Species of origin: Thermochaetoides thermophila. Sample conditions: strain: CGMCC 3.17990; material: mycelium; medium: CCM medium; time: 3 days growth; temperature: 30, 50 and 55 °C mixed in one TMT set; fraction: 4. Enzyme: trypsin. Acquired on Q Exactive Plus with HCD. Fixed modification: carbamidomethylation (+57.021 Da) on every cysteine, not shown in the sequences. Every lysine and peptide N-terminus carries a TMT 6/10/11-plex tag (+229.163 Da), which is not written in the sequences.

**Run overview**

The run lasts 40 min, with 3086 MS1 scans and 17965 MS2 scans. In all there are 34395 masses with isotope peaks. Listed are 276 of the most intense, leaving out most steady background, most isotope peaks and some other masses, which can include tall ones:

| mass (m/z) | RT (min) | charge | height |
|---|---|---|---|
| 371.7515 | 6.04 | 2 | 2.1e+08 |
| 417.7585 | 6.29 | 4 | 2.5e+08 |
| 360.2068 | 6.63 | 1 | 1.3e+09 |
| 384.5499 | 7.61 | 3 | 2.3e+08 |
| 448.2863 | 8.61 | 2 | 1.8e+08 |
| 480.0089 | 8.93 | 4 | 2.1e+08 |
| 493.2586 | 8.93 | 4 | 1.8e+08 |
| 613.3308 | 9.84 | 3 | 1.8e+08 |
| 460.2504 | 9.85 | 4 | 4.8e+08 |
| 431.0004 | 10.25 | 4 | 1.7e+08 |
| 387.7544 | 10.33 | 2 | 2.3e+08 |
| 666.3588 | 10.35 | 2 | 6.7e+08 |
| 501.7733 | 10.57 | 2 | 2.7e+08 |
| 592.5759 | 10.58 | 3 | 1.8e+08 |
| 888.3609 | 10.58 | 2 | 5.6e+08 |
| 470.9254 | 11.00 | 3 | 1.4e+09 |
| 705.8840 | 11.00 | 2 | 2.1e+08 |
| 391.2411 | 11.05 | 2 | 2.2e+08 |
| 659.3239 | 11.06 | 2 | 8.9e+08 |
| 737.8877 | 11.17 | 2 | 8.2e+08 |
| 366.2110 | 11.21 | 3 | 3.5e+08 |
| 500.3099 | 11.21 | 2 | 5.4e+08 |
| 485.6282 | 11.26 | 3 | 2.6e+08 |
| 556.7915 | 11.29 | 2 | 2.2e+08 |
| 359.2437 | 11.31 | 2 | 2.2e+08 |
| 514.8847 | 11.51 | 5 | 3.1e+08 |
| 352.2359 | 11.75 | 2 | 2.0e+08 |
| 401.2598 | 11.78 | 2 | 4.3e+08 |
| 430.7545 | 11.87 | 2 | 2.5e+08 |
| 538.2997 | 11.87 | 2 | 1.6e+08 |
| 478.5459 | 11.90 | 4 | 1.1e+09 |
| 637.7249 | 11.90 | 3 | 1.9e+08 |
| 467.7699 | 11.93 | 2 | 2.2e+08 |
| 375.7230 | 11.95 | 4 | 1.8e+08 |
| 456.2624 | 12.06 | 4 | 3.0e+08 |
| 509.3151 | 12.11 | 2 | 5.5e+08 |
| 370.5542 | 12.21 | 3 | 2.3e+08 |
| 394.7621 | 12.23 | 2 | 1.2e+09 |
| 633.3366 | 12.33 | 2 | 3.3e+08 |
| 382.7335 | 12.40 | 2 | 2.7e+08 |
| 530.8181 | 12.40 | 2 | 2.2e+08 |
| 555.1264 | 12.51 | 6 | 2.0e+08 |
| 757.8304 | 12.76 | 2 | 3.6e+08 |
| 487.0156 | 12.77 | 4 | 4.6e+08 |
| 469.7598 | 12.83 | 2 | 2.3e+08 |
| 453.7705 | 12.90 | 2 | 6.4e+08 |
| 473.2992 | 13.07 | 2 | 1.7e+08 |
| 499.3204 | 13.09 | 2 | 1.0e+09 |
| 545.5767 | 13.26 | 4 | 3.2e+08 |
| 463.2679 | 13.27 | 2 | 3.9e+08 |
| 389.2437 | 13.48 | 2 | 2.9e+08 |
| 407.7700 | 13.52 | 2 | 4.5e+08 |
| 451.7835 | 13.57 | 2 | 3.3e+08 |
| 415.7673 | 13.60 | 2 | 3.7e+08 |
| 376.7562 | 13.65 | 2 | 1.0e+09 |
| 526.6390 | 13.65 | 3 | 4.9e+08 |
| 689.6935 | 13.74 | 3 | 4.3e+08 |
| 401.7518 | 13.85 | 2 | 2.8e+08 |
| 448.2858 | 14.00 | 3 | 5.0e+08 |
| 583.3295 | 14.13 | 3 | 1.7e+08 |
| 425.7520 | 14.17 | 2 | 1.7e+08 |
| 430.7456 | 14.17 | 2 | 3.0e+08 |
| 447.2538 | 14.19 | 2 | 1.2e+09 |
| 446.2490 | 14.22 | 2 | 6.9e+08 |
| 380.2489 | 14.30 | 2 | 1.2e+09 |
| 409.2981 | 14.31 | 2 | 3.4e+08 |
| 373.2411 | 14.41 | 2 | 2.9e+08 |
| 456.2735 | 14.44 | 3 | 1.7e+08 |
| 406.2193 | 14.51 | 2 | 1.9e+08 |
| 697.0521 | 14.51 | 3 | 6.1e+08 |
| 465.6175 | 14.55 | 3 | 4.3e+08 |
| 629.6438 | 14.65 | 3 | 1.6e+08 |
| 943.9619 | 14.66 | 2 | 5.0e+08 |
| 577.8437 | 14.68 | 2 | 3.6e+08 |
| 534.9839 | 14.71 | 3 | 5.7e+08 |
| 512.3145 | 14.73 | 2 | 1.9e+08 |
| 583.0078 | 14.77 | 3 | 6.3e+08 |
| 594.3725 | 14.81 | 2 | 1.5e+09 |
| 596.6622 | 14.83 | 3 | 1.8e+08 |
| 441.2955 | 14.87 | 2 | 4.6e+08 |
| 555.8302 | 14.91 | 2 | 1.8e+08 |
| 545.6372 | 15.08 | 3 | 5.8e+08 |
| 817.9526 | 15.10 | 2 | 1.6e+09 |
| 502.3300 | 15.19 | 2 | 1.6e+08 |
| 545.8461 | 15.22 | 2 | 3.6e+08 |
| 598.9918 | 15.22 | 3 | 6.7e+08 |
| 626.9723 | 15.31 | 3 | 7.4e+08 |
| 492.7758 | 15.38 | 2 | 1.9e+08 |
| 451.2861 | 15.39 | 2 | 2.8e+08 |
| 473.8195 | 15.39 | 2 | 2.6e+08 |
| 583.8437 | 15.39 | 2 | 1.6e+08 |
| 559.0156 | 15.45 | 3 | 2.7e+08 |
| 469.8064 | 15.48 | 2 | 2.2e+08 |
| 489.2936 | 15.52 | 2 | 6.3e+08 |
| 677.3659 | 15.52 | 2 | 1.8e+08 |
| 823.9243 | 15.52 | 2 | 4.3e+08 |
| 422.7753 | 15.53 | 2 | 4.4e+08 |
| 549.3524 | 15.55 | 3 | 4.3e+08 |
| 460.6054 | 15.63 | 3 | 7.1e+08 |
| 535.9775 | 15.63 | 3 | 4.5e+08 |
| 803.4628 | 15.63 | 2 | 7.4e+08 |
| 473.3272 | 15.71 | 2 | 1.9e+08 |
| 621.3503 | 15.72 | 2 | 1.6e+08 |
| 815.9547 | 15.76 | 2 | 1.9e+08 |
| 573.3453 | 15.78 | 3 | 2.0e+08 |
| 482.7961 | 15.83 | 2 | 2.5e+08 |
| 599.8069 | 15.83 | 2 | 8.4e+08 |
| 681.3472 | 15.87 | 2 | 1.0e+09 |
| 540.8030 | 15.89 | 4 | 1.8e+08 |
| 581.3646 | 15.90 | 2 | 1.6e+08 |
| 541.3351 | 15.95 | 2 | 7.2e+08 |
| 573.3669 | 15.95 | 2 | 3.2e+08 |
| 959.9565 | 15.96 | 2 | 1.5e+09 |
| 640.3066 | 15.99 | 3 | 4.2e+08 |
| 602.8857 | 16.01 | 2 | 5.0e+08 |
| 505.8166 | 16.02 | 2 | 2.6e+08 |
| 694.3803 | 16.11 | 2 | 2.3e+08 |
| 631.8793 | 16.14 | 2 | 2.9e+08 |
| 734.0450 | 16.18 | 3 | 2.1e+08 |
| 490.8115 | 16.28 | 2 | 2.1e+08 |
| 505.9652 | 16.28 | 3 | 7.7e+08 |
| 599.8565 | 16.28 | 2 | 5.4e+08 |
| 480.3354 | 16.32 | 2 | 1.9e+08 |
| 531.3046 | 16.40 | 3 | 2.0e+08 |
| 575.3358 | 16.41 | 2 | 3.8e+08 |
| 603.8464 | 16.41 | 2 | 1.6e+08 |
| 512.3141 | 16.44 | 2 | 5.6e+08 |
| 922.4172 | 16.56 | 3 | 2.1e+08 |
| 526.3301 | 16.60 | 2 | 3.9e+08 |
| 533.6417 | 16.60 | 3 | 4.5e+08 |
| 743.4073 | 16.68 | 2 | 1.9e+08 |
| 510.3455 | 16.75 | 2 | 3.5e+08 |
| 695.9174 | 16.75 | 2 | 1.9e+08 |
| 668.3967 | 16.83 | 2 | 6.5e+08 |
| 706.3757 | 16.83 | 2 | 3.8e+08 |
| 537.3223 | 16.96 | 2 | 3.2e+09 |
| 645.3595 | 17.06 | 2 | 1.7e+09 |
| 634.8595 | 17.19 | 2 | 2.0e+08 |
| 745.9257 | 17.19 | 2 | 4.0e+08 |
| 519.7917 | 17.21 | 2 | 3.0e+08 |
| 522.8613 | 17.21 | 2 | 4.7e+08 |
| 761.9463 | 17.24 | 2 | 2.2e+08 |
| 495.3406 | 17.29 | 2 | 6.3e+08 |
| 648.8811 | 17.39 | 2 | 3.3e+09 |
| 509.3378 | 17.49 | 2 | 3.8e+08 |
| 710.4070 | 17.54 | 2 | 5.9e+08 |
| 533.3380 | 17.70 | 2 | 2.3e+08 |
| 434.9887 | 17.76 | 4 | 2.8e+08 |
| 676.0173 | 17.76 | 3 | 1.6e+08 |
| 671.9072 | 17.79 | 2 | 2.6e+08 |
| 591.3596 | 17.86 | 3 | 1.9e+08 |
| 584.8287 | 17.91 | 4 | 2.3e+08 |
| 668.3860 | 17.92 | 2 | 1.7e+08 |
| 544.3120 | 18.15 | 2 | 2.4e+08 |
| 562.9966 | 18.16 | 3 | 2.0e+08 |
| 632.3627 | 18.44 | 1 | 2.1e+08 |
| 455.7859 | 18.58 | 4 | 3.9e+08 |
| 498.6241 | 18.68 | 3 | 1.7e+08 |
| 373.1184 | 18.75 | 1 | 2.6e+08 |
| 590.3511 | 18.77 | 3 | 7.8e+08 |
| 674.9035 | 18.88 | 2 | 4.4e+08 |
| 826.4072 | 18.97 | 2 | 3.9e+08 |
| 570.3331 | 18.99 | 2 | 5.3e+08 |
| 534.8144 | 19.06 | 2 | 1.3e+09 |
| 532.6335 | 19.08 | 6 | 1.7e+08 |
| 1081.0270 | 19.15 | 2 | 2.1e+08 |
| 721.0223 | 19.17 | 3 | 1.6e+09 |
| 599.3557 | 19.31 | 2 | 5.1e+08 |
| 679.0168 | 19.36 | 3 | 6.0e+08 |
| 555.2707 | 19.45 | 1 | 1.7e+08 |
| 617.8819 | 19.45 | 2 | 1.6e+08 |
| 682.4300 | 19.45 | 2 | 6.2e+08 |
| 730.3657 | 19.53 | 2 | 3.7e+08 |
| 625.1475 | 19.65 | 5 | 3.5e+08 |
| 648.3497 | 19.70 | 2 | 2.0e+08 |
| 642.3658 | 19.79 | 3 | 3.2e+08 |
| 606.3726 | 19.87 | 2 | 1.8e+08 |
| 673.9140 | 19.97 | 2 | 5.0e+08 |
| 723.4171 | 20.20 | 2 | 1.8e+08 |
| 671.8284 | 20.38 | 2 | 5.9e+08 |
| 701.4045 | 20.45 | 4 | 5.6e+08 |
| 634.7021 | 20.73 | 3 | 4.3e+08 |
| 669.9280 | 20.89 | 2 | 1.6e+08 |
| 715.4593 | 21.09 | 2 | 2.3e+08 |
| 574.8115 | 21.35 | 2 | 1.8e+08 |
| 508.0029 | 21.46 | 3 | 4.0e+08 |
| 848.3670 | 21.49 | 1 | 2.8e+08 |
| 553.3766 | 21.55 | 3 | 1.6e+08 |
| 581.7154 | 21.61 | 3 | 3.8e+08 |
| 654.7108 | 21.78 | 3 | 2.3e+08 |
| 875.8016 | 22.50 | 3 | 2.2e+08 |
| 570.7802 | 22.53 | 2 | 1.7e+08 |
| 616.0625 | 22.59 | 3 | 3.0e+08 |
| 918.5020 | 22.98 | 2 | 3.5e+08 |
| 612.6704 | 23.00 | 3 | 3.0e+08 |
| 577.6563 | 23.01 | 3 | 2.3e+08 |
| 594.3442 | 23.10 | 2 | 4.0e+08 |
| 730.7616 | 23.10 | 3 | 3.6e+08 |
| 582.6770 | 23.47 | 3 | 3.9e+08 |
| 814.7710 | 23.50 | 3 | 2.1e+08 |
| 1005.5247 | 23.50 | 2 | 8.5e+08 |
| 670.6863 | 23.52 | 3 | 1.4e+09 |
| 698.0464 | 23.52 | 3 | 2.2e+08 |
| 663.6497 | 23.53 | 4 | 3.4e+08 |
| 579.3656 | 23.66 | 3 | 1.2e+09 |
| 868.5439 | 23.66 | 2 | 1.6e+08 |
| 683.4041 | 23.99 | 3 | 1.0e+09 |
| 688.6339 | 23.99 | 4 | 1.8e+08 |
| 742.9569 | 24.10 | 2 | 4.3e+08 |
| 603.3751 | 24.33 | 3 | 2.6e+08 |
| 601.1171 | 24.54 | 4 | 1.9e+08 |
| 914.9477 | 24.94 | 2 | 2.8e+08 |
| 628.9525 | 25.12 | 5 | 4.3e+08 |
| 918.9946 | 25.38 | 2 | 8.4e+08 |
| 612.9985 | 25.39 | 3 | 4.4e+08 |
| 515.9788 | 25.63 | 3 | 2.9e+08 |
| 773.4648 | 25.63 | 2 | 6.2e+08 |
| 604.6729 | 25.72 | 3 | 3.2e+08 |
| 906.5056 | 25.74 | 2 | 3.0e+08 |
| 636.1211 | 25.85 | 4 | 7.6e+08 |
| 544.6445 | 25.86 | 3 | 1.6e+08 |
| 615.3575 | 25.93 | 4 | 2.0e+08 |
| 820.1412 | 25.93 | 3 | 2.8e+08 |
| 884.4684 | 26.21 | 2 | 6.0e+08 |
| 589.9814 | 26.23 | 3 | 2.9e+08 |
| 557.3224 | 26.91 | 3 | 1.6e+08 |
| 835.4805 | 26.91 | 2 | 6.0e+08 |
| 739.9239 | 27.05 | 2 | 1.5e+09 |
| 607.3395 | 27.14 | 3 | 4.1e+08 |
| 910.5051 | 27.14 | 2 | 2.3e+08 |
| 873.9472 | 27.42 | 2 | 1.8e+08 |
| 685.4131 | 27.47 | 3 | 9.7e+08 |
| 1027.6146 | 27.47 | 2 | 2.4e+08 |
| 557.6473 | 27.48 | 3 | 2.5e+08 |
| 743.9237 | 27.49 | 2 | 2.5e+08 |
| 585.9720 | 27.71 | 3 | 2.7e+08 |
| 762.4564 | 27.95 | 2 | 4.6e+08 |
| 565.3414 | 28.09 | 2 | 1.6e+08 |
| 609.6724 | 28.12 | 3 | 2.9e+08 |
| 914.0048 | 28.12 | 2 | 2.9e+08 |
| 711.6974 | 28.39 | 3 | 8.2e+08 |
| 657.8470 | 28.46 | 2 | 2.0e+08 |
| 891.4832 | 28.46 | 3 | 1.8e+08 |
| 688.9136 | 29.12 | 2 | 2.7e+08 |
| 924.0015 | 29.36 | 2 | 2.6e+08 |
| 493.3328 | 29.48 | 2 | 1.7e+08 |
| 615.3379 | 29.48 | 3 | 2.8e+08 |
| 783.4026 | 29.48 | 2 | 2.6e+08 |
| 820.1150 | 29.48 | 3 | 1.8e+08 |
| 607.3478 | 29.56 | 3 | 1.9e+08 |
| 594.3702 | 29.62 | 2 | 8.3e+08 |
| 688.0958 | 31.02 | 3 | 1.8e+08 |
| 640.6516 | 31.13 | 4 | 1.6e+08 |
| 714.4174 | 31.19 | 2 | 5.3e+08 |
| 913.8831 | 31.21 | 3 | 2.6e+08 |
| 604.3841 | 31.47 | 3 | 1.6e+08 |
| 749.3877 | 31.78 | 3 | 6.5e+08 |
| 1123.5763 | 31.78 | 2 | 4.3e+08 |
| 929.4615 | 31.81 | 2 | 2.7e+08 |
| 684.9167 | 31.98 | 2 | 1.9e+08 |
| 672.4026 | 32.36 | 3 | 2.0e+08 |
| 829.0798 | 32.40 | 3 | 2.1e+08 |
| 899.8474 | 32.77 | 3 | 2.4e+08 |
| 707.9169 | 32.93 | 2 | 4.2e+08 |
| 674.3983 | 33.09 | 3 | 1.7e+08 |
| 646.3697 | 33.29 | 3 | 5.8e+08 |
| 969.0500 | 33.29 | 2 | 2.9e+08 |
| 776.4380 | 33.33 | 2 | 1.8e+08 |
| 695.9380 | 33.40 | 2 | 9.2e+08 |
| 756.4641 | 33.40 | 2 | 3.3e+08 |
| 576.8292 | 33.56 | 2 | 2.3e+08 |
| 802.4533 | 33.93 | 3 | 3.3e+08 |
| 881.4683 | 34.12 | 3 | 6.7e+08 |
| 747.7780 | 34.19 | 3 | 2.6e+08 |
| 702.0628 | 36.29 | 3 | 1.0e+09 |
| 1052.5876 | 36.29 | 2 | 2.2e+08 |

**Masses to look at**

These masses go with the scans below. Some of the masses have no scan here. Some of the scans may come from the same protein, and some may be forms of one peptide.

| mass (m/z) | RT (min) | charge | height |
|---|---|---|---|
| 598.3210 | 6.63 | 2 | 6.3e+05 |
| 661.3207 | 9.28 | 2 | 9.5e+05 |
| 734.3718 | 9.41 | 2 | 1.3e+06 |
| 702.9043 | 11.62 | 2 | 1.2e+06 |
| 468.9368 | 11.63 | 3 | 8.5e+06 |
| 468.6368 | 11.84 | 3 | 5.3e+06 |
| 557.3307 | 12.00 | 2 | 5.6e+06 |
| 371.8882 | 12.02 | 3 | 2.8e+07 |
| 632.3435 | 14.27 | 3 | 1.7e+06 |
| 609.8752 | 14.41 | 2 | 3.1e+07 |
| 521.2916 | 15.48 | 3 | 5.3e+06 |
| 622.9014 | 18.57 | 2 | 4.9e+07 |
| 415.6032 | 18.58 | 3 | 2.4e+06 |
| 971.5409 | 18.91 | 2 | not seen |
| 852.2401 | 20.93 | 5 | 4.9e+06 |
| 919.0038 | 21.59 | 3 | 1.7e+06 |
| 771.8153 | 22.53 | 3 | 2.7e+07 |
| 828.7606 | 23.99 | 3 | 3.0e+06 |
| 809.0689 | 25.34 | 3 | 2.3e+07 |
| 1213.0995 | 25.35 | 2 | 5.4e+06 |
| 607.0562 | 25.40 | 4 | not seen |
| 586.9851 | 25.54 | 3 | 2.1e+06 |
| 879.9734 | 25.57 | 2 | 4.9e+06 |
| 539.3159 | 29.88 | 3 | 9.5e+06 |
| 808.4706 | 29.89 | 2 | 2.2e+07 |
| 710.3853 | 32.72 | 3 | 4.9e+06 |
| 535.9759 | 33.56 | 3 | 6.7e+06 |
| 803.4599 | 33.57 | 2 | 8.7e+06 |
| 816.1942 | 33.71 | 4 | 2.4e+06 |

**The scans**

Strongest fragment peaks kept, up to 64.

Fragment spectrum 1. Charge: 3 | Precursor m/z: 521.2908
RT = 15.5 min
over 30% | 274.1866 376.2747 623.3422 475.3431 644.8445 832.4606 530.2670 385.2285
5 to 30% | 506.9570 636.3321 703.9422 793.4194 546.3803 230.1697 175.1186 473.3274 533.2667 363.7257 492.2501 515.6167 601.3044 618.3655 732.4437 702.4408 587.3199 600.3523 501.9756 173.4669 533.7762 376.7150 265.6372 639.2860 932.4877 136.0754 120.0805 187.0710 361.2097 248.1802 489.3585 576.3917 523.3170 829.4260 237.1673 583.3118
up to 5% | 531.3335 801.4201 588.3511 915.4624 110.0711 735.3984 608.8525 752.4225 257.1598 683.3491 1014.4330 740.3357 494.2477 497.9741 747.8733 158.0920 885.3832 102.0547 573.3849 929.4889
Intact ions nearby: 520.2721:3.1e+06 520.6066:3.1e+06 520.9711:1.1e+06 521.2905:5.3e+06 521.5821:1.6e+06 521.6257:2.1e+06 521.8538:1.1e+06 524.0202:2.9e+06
What each peak is: no ion series assigned
Likeliest peptide: unassigned

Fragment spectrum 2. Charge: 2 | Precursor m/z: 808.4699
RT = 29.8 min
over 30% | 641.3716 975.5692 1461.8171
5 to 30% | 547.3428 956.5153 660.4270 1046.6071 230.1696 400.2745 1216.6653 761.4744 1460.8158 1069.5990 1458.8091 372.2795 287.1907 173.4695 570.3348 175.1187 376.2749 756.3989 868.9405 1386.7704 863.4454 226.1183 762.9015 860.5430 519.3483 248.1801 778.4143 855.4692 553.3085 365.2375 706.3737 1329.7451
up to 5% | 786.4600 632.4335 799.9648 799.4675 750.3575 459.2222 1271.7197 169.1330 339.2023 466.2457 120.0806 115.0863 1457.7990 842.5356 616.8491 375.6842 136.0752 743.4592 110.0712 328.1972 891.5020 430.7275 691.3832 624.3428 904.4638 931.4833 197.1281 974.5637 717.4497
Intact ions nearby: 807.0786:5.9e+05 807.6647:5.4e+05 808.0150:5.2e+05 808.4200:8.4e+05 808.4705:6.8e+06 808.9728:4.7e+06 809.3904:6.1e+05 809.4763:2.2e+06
What each peak is:
175.1187 y1 +R
570.3348 y5
641.3716 y6 +A
756.3989 y7 +D
855.4692 y8 +V
956.5153 y9 +T
1069.5990 y10 +I
1216.6653 y11 +F
1329.7451 y12 +L
287.1907 b1 +G
400.2745 b2 +L
547.3428 b3 +F
660.4270 b4 +I
761.4744 b5 +T
860.5430 b6 +V
975.5692 b7 +D
1046.6071 b8 +A
1271.7197 b10 +PQ
328.1972 y3-NH3
553.3085 y5-NH3
624.3428 y6-NH3
743.4592 b5-H2O
842.5356 b6-H2O
372.2795 a2
519.3483 a3
632.4335 a4
799.4675 precursor-H2O^2
799.9648 precursor-NH3^2
226.1183 internal PQ
339.2023 internal PQL
120.0806 imm. F
230.1696 cleaved tag
Likeliest peptide: GLFITVDAPQLGR, probability 0.99

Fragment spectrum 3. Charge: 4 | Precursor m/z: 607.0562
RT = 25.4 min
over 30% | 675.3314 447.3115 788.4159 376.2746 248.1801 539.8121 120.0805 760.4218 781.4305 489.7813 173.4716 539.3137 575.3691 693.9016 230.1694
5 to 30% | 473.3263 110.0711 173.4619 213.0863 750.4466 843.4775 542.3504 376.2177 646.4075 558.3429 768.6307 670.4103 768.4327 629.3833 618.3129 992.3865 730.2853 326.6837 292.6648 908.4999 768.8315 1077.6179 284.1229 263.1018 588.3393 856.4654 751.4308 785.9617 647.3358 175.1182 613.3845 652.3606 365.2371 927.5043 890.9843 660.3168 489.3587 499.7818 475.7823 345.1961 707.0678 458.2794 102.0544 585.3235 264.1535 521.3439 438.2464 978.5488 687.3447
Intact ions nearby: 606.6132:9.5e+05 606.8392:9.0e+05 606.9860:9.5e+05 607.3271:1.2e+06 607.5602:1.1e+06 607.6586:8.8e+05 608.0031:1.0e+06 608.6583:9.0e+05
What each peak is:
376.2746 y1 +K
447.3115 y2 +A
575.3691 y3 +Q
646.4075 y4 +A
908.4999 y6 +FD
345.1961 b1 +D
458.2794 b2 +L
618.3129 b3 +C
675.3314 b4 +G
788.4159 b5 +L
558.3429 y3-NH3
629.3833 y4-NH3
647.3358 a4
760.4218 a5
284.1229 internal PDA
102.0544 imm. E
120.0805 imm. F
230.1694 cleaved tag
Likeliest peptide: DLCGLPDATSEEFDAQAK, probability 0.99

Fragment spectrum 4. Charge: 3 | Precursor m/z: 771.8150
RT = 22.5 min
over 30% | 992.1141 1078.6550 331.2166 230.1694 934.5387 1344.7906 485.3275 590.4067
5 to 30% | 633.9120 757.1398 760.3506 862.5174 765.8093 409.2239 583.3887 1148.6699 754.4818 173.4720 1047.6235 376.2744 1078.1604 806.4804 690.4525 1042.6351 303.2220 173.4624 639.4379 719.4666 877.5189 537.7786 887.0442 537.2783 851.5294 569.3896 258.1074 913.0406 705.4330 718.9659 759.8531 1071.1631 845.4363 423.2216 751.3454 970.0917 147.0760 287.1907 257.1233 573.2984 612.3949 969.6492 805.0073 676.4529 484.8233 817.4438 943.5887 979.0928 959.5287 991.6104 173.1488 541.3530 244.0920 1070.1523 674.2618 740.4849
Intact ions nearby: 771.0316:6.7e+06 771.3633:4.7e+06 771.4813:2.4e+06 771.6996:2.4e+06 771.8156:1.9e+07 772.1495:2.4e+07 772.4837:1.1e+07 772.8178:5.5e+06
What each peak is:
376.2744 y1 +K
590.4067 y3 +TL
705.4330 y4 +D
806.4804 y5 +T
877.5189 y6 +A
934.5387 y7 +G
1047.6235 y8 +L
1148.6699 y9 +T
1344.7906 y11 +PV
851.5294 y12^2 +K
887.0442 y13^2 +A
943.5887 y14^2 +L
992.1141 y15^2 +P
331.2166 b1 +T
541.3530 b3 +PL
612.3949 b4 +A
969.6492 b5 +K
485.3275 b5^2
583.3887 b7^2 +PV
633.9120 b8^2 +T
690.4525 b9^2 +L
718.9659 b10^2 +G
754.4818 b11^2 +A
805.0073 b12^2 +T
862.5174 b13^2 +D
913.0406 b14^2 +T
287.1907 y3-NH3^2
303.2220 a1
765.8093 precursor-H2O^3
639.4379 internal PLAK
230.1694 cleaved tag
719.4666 b10^2 isotope
Likeliest peptide: TPLAKPVTLGATDTLK, probability 0.99

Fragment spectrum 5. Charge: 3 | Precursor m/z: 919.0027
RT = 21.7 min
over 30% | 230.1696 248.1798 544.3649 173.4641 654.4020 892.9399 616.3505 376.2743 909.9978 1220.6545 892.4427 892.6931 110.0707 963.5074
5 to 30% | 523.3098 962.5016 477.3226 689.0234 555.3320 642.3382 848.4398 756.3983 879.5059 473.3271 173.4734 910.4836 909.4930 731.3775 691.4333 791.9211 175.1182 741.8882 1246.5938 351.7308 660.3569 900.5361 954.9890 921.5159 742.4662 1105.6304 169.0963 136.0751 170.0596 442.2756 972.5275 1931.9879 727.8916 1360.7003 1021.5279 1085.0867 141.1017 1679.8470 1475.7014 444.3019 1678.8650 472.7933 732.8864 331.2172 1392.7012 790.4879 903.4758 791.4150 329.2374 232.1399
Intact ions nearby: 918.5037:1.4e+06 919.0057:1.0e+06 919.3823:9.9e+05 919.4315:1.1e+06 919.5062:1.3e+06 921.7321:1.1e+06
What each peak is: no ion series assigned
Likeliest peptide: no confident match
Some peaks fit a peptide that may have been co-isolated: TIGDDLSDEAITK (2+), giving y1 376.2743, b2 444.3019, y2 477.3226, b4 616.3505, b5 731.3775, y5 790.4879, y8 1105.6304, y9 1220.6545, b10 1246.5938, y11 1392.7012

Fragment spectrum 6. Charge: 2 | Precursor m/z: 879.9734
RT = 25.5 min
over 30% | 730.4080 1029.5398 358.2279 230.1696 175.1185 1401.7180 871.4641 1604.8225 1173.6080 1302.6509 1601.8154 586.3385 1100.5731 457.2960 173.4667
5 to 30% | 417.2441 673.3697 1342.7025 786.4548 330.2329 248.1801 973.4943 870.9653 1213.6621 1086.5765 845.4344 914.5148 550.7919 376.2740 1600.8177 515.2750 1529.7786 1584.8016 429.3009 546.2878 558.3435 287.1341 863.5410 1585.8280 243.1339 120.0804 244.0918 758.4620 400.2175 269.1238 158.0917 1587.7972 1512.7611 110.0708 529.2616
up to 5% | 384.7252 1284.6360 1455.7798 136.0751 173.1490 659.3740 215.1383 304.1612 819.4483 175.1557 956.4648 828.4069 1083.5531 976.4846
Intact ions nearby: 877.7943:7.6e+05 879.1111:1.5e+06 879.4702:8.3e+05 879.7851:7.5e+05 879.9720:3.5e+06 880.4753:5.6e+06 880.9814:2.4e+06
What each peak is:
175.1185 y1 +R
304.1612 y2 +E
417.2441 y3 +L
546.2878 y4 +E
659.3740 y5 +I
730.4080 y6 +A
845.4344 y7 +D
973.4943 y8 +Q
1086.5765 y9 +L
1173.6080 y10 +S
1302.6509 y11 +E
1401.7180 y12 +V
358.2279 b1 +Q
457.2960 b2 +V
586.3385 b3 +E
673.3697 b4 +S
786.4548 b5 +L
914.5148 b6 +Q
1029.5398 b7 +D
1100.5731 b8 +A
1213.6621 b9 +I
1342.7025 b10 +E
1455.7798 b11 +L
158.0917 y1-NH3
287.1341 y2-NH3
400.2175 y3-NH3
529.2616 y4-NH3
828.4069 y7-NH3
956.4648 y8-NH3
1284.6360 y11-H2O
1083.5531 b8-NH3
330.2329 a1
429.3009 a2
558.3435 a3
758.4620 a5
870.9653 precursor-H2O^2
871.4641 precursor-NH3^2
215.1383 internal IE-CO
243.1339 internal IE
244.0918 internal QD
230.1696 cleaved tag
Likeliest peptide: QVESLQDAIELER, probability 0.99

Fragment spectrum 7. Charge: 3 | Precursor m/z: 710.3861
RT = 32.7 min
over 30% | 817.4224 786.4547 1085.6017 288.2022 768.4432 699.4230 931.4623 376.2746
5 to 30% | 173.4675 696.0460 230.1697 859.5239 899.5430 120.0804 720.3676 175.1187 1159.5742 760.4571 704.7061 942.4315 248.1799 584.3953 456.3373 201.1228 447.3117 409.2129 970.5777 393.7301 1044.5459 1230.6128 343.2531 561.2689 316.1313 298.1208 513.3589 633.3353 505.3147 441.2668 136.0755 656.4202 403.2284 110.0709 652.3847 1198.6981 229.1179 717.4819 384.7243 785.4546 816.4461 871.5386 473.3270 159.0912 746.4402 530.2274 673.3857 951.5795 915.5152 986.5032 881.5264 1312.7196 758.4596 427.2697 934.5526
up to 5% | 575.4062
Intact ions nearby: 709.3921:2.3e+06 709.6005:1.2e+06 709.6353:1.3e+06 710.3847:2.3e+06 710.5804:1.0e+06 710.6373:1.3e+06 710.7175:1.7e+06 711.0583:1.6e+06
What each peak is:
175.1187 y1 +R
288.2022 y2 +I
403.2284 y3 +D
633.3353 y5 +MV
720.3676 y6 +S
817.4224 y7 +P
409.2129 y7^2
931.4623 y8 +N
1044.5459 y9 +L
1159.5742 y10 +D
1230.6128 y11 +A
343.2531 b1 +L
456.3373 b2 +I
513.3589 b3 +G
584.3953 b4 +A
699.4230 b5 +N[Deamidated]
786.4547 b6 +S
899.5430 b7 +I
970.5777 b8 +A
1085.6017 b9 +D
1312.7196 b11 +LN
768.4432 b6-H2O
881.5264 b7-H2O
758.4596 a6
871.5386 a7
704.7061 precursor-NH3^3
201.1228 internal SI
229.1179 internal DL
298.1208 internal PSM-H2O
316.1313 internal PSM
530.2274 internal PSMVD
230.1697 cleaved tag
Likeliest peptide: LIGAN[Deamidated]SIADLNPSMVDIR, probability 0.99

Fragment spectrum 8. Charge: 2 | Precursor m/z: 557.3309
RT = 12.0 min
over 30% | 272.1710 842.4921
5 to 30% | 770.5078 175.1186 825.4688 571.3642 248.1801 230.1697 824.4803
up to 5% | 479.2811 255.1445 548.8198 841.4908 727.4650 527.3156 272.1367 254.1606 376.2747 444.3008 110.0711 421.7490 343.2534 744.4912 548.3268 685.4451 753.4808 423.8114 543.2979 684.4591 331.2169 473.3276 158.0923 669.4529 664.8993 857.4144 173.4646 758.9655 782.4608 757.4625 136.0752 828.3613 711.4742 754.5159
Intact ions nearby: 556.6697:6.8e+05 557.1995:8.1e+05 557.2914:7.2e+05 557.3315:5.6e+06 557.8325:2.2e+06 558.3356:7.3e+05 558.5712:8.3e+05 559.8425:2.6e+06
What each peak is:
175.1186 y1 +R
272.1710 y2 +P
543.2979 y4 +RD
343.2534 b1 +L
571.3642 b3 +LD
727.4650 b4 +R
842.4921 b5 +D
421.7490 b5^2
158.0923 y1-NH3
254.1606 y2-H2O
255.1445 y2-NH3
824.4803 b5-H2O
825.4688 b5-NH3
548.3268 precursor-H2O^2
548.8198 precursor-NH3^2
272.1367 internal DR
230.1697 cleaved tag
Likeliest peptide: LLDRDPR, probability 0.70

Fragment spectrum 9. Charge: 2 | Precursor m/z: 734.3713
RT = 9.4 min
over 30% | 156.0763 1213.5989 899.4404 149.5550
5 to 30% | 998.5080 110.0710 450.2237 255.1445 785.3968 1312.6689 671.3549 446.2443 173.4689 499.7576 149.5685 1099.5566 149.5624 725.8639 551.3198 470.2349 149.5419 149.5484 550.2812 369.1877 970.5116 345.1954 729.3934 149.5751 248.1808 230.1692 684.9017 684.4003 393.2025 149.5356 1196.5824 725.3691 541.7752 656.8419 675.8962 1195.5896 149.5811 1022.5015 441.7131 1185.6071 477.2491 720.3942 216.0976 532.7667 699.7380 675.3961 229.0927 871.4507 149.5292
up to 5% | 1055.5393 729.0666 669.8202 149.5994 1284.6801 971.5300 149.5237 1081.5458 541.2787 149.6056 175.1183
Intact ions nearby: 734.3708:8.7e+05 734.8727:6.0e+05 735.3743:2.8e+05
What each peak is:
156.0763 y1 +H
255.1445 y2 +V
369.1877 y3 +N
470.2349 y4 +T
1022.5015 y9
345.1954 b1 +D
446.2443 b2 +T
671.3549 b4 +PQ
785.3968 b5 +N
899.4404 b6 +N
998.5080 b7 +V
1099.5566 b8 +T
1213.5989 b9 +N
1312.6689 b10 +V
1081.5458 b8-H2O
1195.5896 b9-H2O
1196.5824 b9-NH3
871.4507 a6
970.5116 a7
1185.6071 a9
1284.6801 a10
725.3691 precursor-H2O^2
725.8639 precursor-NH3^2
216.0976 internal TN
229.0927 internal NN
110.0710 imm. H
230.1692 cleaved tag
Likeliest peptide: DTPQNNVTNVH, probability 0.99

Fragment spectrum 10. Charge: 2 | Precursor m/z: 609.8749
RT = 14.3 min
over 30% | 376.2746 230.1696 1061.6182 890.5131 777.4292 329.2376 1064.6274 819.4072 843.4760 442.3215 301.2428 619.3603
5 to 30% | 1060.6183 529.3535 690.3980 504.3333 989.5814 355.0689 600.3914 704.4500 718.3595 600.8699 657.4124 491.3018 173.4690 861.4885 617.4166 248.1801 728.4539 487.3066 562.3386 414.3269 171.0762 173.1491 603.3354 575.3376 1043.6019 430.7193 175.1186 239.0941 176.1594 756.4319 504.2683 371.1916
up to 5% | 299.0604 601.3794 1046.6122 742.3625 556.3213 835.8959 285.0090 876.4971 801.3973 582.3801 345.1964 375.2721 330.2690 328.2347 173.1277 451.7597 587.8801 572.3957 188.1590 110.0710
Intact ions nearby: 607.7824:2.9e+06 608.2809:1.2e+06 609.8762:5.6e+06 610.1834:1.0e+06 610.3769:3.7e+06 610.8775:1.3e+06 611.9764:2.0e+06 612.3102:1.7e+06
What each peak is:
376.2746 y1 +K
491.3018 y2 +D
562.3386 y3 +A
619.3603 y4 +G
690.3980 y5 +A
777.4292 y6 +S
890.5131 y7 +I
329.2376 b1 +V
442.3215 b2 +I
529.3535 b3 +S
600.3914 b4 +A
657.4124 b5 +G
728.4539 b6 +A
843.4760 b7 +D
582.3801 b4-H2O
301.2428 a1
414.3269 a2
572.3957 a4
600.8699 precursor-H2O^2
230.1696 cleaved tag
Likeliest peptide: VISAGADK, probability 0.99

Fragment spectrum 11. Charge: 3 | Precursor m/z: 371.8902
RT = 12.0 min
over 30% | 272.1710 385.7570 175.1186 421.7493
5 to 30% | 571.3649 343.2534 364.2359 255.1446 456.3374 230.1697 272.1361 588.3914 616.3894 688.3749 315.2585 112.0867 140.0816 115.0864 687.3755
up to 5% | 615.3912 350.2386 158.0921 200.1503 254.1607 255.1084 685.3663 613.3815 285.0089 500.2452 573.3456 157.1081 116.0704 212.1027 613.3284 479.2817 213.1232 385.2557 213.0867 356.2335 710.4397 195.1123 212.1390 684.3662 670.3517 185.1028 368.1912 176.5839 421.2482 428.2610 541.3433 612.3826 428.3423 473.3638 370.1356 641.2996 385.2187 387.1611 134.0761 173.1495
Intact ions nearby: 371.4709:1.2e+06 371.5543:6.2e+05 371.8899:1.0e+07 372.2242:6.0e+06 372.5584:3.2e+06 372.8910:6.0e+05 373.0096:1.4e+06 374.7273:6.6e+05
What each peak is:
175.1186 y1 +R
272.1710 y2 +P
343.2534 b1 +L
456.3374 b2 +L
571.3649 b3 +D
364.2359 b4^2 +R
421.7493 b5^2 +D
157.1081 y1-H2O
158.0921 y1-NH3
254.1607 y2-H2O
255.1446 y2-NH3
641.2996 y5-NH3
710.4397 b4-NH3
315.2585 a1
428.3423 a2
213.0867 internal DP
272.1361 internal DR
385.2187 internal LDR
387.1611 internal DRD
500.2452 internal LDRD
112.0867 imm. R-NH3
230.1697 cleaved tag
Likeliest peptide: LLDRDPR, probability 0.85

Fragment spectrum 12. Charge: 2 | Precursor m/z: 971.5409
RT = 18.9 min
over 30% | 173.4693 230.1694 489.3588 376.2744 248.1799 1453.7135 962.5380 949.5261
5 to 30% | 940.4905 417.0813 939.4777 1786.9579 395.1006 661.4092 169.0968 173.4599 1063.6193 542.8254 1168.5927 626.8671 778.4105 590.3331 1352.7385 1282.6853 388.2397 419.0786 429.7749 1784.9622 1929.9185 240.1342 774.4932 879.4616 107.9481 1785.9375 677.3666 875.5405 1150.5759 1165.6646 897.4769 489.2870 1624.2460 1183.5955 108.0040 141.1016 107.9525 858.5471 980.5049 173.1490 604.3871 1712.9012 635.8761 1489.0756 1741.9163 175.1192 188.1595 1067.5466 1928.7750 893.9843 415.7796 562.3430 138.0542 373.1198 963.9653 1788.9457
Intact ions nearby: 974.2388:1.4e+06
What each peak is:
376.2744 y1 +K
489.3588 y2 +L
604.3871 y3 +D
661.4092 y4 +G
774.4932 y5 +L
875.5405 y6 +T
1063.6193 y8 +TS
1352.7385 y11 +STT
388.2397 b2 +GT
489.2870 b3 +T
590.3331 b4 +T
677.3666 b5 +S
778.4105 b6 +T
879.4616 b7 +T
980.5049 b8 +T
1067.5466 b9 +S
1168.5927 b10 +T
1453.7135 b13 +LGD
1150.5759 b10-H2O
562.3430 a4
962.5380 precursor-H2O^2
230.1694 cleaved tag
Likeliest peptide: GTTTSTTTSTLGDLK, probability 0.99

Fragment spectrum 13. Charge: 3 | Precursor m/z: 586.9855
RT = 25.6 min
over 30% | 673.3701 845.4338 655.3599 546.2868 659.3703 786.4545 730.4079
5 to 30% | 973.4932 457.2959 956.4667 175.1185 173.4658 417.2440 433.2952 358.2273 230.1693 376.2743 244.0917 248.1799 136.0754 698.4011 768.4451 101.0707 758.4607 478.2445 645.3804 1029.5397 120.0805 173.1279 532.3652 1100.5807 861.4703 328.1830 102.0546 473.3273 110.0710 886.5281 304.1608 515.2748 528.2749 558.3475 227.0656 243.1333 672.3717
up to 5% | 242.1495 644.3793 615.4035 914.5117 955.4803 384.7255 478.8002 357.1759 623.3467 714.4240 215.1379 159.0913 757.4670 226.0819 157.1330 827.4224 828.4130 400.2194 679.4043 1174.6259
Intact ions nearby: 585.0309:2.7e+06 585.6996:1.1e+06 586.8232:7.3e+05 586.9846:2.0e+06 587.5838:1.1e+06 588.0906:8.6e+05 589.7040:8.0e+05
Same neutral mass as scan 6, at another charge and at about the same time. Recurring here: that scan's y1, y2, y3, y4, y5, y6, y7 and y8.
What each peak is:
175.1185 y1 +R
304.1608 y2 +E
417.2440 y3 +L
546.2868 y4 +E
659.3703 y5 +I
730.4079 y6 +A
845.4338 y7 +D
973.4932 y8 +Q
358.2273 b1 +Q
457.2959 b2 +V
673.3701 b4 +ES
786.4545 b5 +L
914.5117 b6 +Q
1029.5397 b7 +D
1100.5807 b8 +A
400.2194 y3-NH3
528.2749 y4-H2O
827.4224 y7-H2O
828.4130 y7-NH3
955.4803 y8-H2O
956.4667 y8-NH3
478.2445 y8-H2O^2
655.3599 b4-H2O
768.4451 b5-H2O
558.3475 a3
758.4607 a5
215.1379 internal IE-CO
242.1495 internal LQ
243.1333 internal IE
244.0917 internal QD
357.1759 internal LQD
101.0707 imm. Q
102.0546 imm. E
230.1693 cleaved tag
Likeliest peptide: QVESLQDAIELER, probability 0.99

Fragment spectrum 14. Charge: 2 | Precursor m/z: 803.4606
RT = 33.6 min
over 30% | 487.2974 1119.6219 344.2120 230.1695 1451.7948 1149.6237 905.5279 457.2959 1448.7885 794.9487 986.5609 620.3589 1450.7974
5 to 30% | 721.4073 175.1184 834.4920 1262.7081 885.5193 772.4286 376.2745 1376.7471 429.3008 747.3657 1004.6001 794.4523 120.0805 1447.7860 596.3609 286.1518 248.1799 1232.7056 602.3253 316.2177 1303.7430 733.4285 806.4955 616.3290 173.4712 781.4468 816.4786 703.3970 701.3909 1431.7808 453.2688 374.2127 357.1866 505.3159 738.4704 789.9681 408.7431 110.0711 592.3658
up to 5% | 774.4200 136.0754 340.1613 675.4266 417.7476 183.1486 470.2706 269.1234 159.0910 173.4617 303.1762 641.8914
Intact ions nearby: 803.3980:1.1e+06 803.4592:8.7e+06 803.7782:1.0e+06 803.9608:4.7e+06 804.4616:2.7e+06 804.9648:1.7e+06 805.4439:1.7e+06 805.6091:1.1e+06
What each peak is:
175.1184 y1 +R
303.1762 y2 +Q
374.2127 y3 +A
487.2974 y4 +L
602.3253 y5 +D
701.3909 y6 +V
772.4286 y7 +A
885.5193 y8 +L
986.5609 y9 +T
1149.6237 y10 +Y
1262.7081 y11 +L
344.2120 b1 +N
457.2959 b2 +L
620.3589 b3 +Y
721.4073 b4 +T
834.4920 b5 +L
905.5279 b6 +A
1004.6001 b7 +V
1119.6219 b8 +D
1232.7056 b9 +L
1303.7430 b10 +A
286.1518 y2-NH3
357.1866 y3-NH3
470.2706 y4-NH3
703.3970 b4-H2O
816.4786 b5-H2O
316.2177 a1
429.3008 a2
592.3658 a3
806.4955 a5
794.4523 precursor-H2O^2
794.9487 precursor-NH3^2
136.0754 imm. Y
230.1695 cleaved tag
Likeliest peptide: NLYTLAVDLAQR, probability 0.99

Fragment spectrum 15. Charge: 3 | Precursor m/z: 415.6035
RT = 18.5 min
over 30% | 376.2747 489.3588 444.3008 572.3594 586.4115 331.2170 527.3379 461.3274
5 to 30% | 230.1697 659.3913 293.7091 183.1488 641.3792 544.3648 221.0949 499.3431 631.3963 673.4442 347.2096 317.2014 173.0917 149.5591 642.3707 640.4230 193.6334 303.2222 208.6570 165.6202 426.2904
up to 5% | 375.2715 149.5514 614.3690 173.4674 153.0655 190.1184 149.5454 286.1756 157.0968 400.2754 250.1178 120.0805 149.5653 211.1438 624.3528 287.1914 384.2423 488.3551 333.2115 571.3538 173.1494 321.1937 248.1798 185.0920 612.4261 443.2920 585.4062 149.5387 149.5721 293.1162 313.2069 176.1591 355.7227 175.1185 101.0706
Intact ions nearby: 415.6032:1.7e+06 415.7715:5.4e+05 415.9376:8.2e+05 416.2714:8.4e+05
What each peak is:
376.2747 y1 +K
489.3588 y2 +L
586.4115 y3 +P
293.7091 y3^2
673.4442 y4 +S
331.2170 b1 +T
444.3008 b2 +L
572.3594 b3 +Q
659.3913 b4 +S
426.2904 b2-H2O
641.3792 b4-H2O
642.3707 b4-NH3
303.2222 a1
544.3648 a3
631.3963 a4
157.0968 internal SP-CO
183.1488 internal PL-CO
185.0920 internal SP
211.1438 internal PL
101.0706 imm. Q
230.1697 cleaved tag
Likeliest peptide: TLQSPLK, probability 0.99

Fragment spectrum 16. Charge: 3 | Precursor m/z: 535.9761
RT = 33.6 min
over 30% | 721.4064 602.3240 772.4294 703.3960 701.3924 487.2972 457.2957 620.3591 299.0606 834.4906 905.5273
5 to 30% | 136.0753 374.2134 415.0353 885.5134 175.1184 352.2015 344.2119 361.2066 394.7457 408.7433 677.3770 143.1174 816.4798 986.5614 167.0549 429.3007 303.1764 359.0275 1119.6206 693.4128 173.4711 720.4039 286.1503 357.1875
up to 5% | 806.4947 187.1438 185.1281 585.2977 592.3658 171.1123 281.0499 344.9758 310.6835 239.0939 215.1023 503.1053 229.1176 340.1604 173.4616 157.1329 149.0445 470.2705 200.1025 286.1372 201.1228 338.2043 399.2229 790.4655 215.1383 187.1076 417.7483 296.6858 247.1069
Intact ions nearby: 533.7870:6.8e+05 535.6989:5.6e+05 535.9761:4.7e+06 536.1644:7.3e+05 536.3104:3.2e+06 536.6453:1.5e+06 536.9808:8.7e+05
The same neutral mass as scan 14, at another charge and at about the same time. Recurring here: that scan's y2, y3, y4, y5, y6, y7, y8 and y9.
What each peak is:
175.1184 y1 +R
303.1764 y2 +Q
374.2134 y3 +A
487.2972 y4 +L
602.3240 y5 +D
701.3924 y6 +V
772.4294 y7 +A
885.5134 y8 +L
986.5614 y9 +T
344.2119 b1 +N
457.2957 b2 +L
620.3591 b3 +Y
721.4064 b4 +T
834.4906 b5 +L
905.5273 b6 +A
1119.6206 b8 +VD
286.1503 y2-NH3
357.1875 y3-NH3
470.2705 y4-NH3
585.2977 y5-NH3
703.3960 b4-H2O
816.4798 b5-H2O
429.3007 a2
592.3658 a3
693.4128 a4
806.4947 a5
143.1174 internal AV-CO
157.1329 internal LA-CO
171.1123 internal AV
185.1281 internal LA
187.1076 internal VD-CO
187.1438 internal TL-CO
200.1025 internal AQ
201.1228 internal DL-CO
215.1023 internal VD
215.1383 internal TL
229.1176 internal DL
286.1372 internal AVD
399.2229 internal LAVD
136.0753 imm. Y
Likeliest peptide: NLYTLAVDLAQR, probability 0.99

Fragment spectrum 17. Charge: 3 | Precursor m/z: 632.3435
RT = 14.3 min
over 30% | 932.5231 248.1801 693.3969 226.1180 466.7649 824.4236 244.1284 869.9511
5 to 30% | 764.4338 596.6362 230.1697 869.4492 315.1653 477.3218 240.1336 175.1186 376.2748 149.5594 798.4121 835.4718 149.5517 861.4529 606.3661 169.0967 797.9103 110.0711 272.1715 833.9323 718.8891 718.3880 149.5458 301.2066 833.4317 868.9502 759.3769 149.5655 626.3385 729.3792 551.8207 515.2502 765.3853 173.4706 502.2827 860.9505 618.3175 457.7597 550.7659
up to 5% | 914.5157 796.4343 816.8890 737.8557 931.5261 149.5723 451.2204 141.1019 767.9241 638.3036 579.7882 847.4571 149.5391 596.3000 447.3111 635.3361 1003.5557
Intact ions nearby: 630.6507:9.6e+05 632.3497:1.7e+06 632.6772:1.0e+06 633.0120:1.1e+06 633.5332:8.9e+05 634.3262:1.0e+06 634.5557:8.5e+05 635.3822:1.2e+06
What each peak is:
376.2748 y1 +K
447.3111 y2 +A
635.3361 b4
451.2204 b6^2 +HE
515.2502 b7^2 +Q
550.7659 b8^2 +A
626.3385 precursor-NH3^3
110.0711 imm. H
230.1697 cleaved tag
Likeliest peptide: QGGYHEQAAYLAK selected as M+1, probability 0.60

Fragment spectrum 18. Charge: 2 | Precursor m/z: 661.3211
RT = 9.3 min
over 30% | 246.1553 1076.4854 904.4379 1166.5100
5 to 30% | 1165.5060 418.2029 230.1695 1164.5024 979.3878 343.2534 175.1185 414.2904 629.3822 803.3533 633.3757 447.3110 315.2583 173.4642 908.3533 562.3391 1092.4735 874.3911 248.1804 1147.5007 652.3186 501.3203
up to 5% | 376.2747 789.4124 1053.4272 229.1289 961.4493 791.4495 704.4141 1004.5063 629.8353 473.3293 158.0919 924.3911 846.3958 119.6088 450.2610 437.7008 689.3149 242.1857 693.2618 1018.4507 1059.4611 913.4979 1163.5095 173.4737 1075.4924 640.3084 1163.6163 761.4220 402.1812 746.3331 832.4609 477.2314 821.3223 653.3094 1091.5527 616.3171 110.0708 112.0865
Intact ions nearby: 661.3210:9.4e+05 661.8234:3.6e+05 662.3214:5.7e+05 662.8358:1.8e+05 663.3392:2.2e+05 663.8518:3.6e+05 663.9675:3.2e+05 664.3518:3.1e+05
What each peak is:
175.1185 y1 +R
246.1553 y2 +A
418.2029 y4 +GN[Deamidated]
693.2618 y6 +CD
821.3223 y7 +Q
908.3533 y8 +S
979.3878 y9 +A
343.2534 b1 +L
414.2904 b2 +A
501.3203 b3 +S
629.3822 b4 +Q
789.4124 b5 +C
904.4379 b6 +D
961.4493 b7 +G
1076.4854 b8 +N[Deamidated]
158.0919 y1-NH3
229.1289 y2-NH3
1059.4611 b8-NH3
315.2583 a1
473.3293 a3
652.3186 precursor-H2O^2
112.0865 imm. R-NH3
230.1695 cleaved tag
Likeliest peptide: LASQCDGN[Deamidated]AR, probability 0.99

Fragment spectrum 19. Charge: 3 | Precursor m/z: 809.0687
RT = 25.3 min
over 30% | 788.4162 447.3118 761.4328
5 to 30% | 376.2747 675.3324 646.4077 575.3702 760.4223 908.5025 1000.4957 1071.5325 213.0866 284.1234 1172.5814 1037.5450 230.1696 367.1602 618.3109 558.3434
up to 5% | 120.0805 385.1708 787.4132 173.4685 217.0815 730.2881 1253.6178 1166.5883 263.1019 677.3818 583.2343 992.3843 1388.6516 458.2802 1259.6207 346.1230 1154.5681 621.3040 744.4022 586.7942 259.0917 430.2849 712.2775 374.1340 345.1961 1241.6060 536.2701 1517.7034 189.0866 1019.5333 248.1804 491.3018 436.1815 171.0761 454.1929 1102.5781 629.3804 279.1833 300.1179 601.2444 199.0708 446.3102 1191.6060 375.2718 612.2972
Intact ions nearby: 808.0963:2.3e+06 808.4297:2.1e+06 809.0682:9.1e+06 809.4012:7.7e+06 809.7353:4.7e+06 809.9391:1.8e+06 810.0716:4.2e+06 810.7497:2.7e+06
Same neutral mass as scan 3, at another charge and at about the same time. The peaks in common include that scan's b3, b4, b5, y1, y2, y3, y4 and y6.
What each peak is:
376.2747 y1 +K
447.3118 y2 +A
575.3702 y3 +Q
646.4077 y4 +A
761.4328 y5 +D
908.5025 y6 +F
1037.5450 y7 +E
1166.5883 y8 +E
1253.6178 y9 +S
345.1961 b1 +D
458.2802 b2 +L
618.3109 b3 +C
675.3324 b4 +G
788.4162 b5 +L
1000.4957 b7 +PD
1071.5325 b8 +A
1172.5814 b9 +T
1259.6207 b10 +S
1388.6516 b11 +E
1517.7034 b12 +E
558.3434 y3-NH3
629.3804 y4-NH3
744.4022 y5-NH3
1019.5333 y7-H2O
1154.5681 b9-H2O
1241.6060 b10-H2O
430.2849 a2
760.4223 a5
171.0761 internal TS-H2O
189.0866 internal TS
199.0708 internal SE-H2O
213.0866 internal PD
217.0815 internal SE
259.0917 internal EE
263.1019 internal FD
284.1234 internal PDA
346.1230 internal SEE
385.1708 internal PDAT
601.2444 internal PDATSE
120.0805 imm. F
230.1696 cleaved tag
Likeliest peptide: DLCGLPDATSEEFDAQAK, probability 0.99

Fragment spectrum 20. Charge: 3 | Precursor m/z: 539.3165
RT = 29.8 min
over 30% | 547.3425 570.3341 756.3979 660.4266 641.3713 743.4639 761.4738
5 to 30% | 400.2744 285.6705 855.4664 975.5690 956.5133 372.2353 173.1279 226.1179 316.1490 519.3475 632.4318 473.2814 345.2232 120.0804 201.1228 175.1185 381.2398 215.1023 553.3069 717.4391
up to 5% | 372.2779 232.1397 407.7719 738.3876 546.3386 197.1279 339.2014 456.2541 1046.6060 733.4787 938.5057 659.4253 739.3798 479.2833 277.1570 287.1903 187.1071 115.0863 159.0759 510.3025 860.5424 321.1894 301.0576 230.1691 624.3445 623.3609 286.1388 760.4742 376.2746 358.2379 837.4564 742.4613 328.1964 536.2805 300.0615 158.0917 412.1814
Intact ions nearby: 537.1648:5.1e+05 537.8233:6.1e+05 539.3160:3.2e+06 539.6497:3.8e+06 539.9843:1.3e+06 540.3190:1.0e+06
Same neutral mass as scan 2, in a different charge state and at about the same time. Shared peaks include that scan's b7, b8, y1, y5, y6, y7, y8 and y9.
What each peak is:
175.1185 y1 +R
232.1397 y2 +G
345.2232 y3 +L
473.2814 y4 +Q
570.3341 y5 +P
285.6705 y5^2
641.3713 y6 +A
321.1894 y6^2
756.3979 y7 +D
855.4664 y8 +V
956.5133 y9 +T
287.1903 b1 +G
400.2744 b2 +L
547.3425 b3 +F
660.4266 b4 +I
761.4738 b5 +T
860.5424 b6 +V
975.5690 b7 +D
1046.6060 b8 +A
158.0917 y1-NH3
328.1964 y3-NH3
456.2541 y4-NH3
553.3069 y5-NH3
277.1570 y5-NH3^2
624.3445 y6-NH3
738.3876 y7-H2O
837.4564 y8-H2O
938.5057 y9-H2O
743.4639 b5-H2O
372.2779 a2
519.3475 a3
632.4318 a4
733.4787 a5
173.1279 internal TV-CO
187.1071 internal VD-CO
201.1228 internal TV
215.1023 internal VD
226.1179 internal PQ
286.1388 internal VDA
316.1490 internal TVD
339.2014 internal PQL
412.1814 internal DAPQ
120.0804 imm. F
230.1691 cleaved tag
Likeliest peptide: GLFITVDAPQLGR, probability 0.99

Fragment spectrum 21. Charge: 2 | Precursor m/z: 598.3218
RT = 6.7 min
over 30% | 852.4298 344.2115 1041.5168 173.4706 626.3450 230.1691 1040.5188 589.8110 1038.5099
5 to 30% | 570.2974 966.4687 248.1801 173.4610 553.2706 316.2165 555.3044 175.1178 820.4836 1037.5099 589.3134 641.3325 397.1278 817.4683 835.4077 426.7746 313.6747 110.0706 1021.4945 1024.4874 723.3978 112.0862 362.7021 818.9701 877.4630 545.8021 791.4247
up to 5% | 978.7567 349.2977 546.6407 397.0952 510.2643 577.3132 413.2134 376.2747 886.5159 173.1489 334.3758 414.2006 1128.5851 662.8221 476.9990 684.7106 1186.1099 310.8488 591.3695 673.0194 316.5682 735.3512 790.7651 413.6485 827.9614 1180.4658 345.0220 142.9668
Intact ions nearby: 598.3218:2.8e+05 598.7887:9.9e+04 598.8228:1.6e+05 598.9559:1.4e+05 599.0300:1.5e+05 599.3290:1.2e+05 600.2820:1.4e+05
What each peak is:
175.1178 y1 +R
570.2974 y6
641.3325 y7 +A
852.4298 y9 +PN
344.2115 b1 +N
555.3044 b3 +PN
626.3450 b4 +A
723.3978 b5 +P
877.4630 b7 +PG
553.2706 y6-NH3
835.4077 y9-NH3
316.2165 a1
589.3134 precursor-H2O^2
589.8110 precursor-NH3^2
112.0862 imm. R-NH3
230.1691 cleaved tag
Likeliest peptide: NPNAPPGSGR, probability 0.99

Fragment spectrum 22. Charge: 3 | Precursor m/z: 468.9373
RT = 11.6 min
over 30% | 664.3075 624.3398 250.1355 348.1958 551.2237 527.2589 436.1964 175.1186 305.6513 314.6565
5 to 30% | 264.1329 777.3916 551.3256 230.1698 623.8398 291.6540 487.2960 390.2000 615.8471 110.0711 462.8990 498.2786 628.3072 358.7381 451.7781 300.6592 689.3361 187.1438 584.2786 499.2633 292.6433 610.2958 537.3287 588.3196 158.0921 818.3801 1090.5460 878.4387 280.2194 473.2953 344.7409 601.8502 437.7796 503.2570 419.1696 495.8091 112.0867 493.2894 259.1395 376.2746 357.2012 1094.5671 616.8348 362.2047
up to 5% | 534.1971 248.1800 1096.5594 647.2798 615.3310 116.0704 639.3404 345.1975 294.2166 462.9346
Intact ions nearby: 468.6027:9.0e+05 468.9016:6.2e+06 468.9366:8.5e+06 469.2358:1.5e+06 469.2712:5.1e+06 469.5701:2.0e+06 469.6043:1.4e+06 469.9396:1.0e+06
What each peak is:
175.1186 y1 +R
503.2570 y4 +AQE
689.3361 y5 +W
818.3801 y6 +E
294.2166 b1^2 +K
358.7381 b2^2 +E
451.7781 b3^2 +W
487.2960 b4^2 +A
551.3256 b5^2 +Q
615.8471 b6^2 +E
158.0921 y1-NH3
462.9346 precursor-H2O^3
112.0867 imm. R-NH3
230.1698 cleaved tag
Likeliest peptide: KEWAQER, probability 0.99

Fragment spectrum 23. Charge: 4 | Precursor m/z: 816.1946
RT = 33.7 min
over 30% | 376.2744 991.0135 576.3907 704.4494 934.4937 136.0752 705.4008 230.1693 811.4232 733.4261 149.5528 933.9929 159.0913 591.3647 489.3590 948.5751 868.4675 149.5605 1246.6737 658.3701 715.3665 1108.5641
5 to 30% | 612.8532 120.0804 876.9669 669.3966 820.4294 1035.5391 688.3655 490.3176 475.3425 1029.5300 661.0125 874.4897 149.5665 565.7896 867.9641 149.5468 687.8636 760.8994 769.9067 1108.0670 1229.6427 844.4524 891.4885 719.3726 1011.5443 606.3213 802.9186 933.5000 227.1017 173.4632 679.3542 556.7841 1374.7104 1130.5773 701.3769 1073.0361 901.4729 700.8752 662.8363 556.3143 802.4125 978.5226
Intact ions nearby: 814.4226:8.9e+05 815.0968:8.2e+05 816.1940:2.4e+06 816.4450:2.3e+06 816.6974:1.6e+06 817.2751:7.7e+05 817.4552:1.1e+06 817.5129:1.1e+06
What each peak is:
376.2744 y1 +K
489.3590 y2 +L
576.3907 y3 +S
704.4494 y4 +Q
948.5751 y6 +ML
978.5226 y24^3
874.4897 b6
1011.5443 b7 +H
662.8363 b10^2 +PDT
719.3726 b11^2 +I
769.9067 b12^2 +T
820.4294 b13^2 +T
876.9669 b14^2 +L
933.9929 b15^2 +N
991.0135 b16^2 +N
1108.0670 b18^2 +YA
760.8994 b12-H2O^2
811.4232 b13-H2O^2
867.9641 b14-H2O^2
136.0752 imm. Y
230.1693 cleaved tag
868.4675 b14-H2O^2 isotope
934.4937 b15^2 isotope
1108.5641 b18^2 isotope
Likeliest peptide: VIYGPDHPDTITTLNNYAVMLQSLK, probability 0.99

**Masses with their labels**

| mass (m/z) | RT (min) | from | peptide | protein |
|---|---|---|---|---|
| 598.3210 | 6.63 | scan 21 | NPNAPPGSGR | non-specific serine/threonine protein kinase (G0S6P6) |
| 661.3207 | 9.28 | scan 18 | LASQCDGN[Deamidated]AR | CLU1 |
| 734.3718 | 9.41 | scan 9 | DTPQNNVTNVH | GLE2 |
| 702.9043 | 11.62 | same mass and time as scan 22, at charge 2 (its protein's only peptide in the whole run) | KEWAQER | Long-chain-alcohol oxidase (G0S2U9) (rests on one peptide) |
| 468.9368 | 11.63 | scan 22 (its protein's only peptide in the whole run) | KEWAQER | Long-chain-alcohol oxidase (G0S2U9) (rests on one peptide) |
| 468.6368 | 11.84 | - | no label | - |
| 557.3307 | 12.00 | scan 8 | LLDRDPR (uncertain) | non-specific serine/threonine protein kinase (G0S6P6), if the peptide is right |
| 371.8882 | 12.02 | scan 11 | LLDRDPR | non-specific serine/threonine protein kinase (G0S6P6) |
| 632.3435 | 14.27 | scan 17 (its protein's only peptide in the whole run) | QGGYHEQAAYLAK selected as M+1 (uncertain) | E3 ubiquitin-protein ligase PEP5 (G0S204), if the peptide is right (rests on one peptide) |
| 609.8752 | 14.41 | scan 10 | VISAGADK | GLE2 |
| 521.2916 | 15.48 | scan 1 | no label | - |
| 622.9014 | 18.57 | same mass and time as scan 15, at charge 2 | TLQSPLK | GLE2 |
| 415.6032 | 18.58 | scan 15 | TLQSPLK | GLE2 |
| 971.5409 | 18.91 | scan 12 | GTTTSTTTSTLGDLK | GLE2 |
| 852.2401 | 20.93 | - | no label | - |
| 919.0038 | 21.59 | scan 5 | no label | - |
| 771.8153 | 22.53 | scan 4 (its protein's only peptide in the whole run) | TPLAKPVTLGATDTLK | Oligosaccharyltransferase subunit-like protein (G0SCA6) (rests on one peptide) |
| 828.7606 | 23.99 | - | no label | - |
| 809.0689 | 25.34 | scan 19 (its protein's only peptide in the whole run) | DLCGLPDATSEEFDAQAK | CTP synthase (G0RXU2) (rests on one peptide) |
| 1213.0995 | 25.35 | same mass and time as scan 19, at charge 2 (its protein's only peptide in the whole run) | DLCGLPDATSEEFDAQAK | CTP synthase (G0RXU2) (rests on one peptide) |
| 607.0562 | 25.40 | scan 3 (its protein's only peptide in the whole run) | DLCGLPDATSEEFDAQAK | CTP synthase (G0RXU2) (rests on one peptide) |
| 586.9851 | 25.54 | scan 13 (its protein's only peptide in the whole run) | QVESLQDAIELER | SWI5-dependent HO expression protein 3 (G0SHS9) (rests on one peptide) |
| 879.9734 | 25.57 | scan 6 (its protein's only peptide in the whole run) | QVESLQDAIELER | SWI5-dependent HO expression protein 3 (G0SHS9) (rests on one peptide) |
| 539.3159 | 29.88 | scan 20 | GLFITVDAPQLGR | L-lactate dehydrogenase (cytochrome) (G0S561) |
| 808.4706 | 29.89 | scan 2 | GLFITVDAPQLGR | L-lactate dehydrogenase (cytochrome) (G0S561) |
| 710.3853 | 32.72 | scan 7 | LIGAN[Deamidated]SIADLNPSMVDIR | L-lactate dehydrogenase (cytochrome) (G0S561) |
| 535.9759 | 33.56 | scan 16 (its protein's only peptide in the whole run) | NLYTLAVDLAQR | E3 ubiquitin-protein ligase PEP5 (G0S204) (rests on one peptide) |
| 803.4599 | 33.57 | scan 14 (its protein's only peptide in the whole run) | NLYTLAVDLAQR | E3 ubiquitin-protein ligase PEP5 (G0S204) (rests on one peptide) |
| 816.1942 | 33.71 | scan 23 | VIYGPDHPDTITTLNNYAVMLQSLK | CLU1 |

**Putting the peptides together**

- Scans 2, 7 and 20: 2 peptides of L-lactate dehydrogenase (cytochrome) (CTHT_0032370, G0S561, Chaetomium thermophilum). These scans cover residues 259-271 and 445-462 of its 498 residues.
- Scans 9, 10, 12 and 15: 4 peptides of mRNA export factor GLE2 (GLE2, G0SEA3, Chaetomium thermophilum). These scans cover residues 6-20, 93-100, 198-204 and 249-259 of its 357 residues.
- Scans 11 and 21: 2 peptides of non-specific serine/threonine protein kinase (CTHT_0035130, G0S6P6, Chaetomium thermophilum). These scans cover residues 201-210 and 526-532 of its 637 residues. Scan 8 may belong here too.
- Scans 18 and 23: 2 peptides of Clustered mitochondria protein homolog (CLU1, G0S6Y4, Chaetomium thermophilum). These scans cover residues 741-750 and 1071-1095 of its 1276 residues.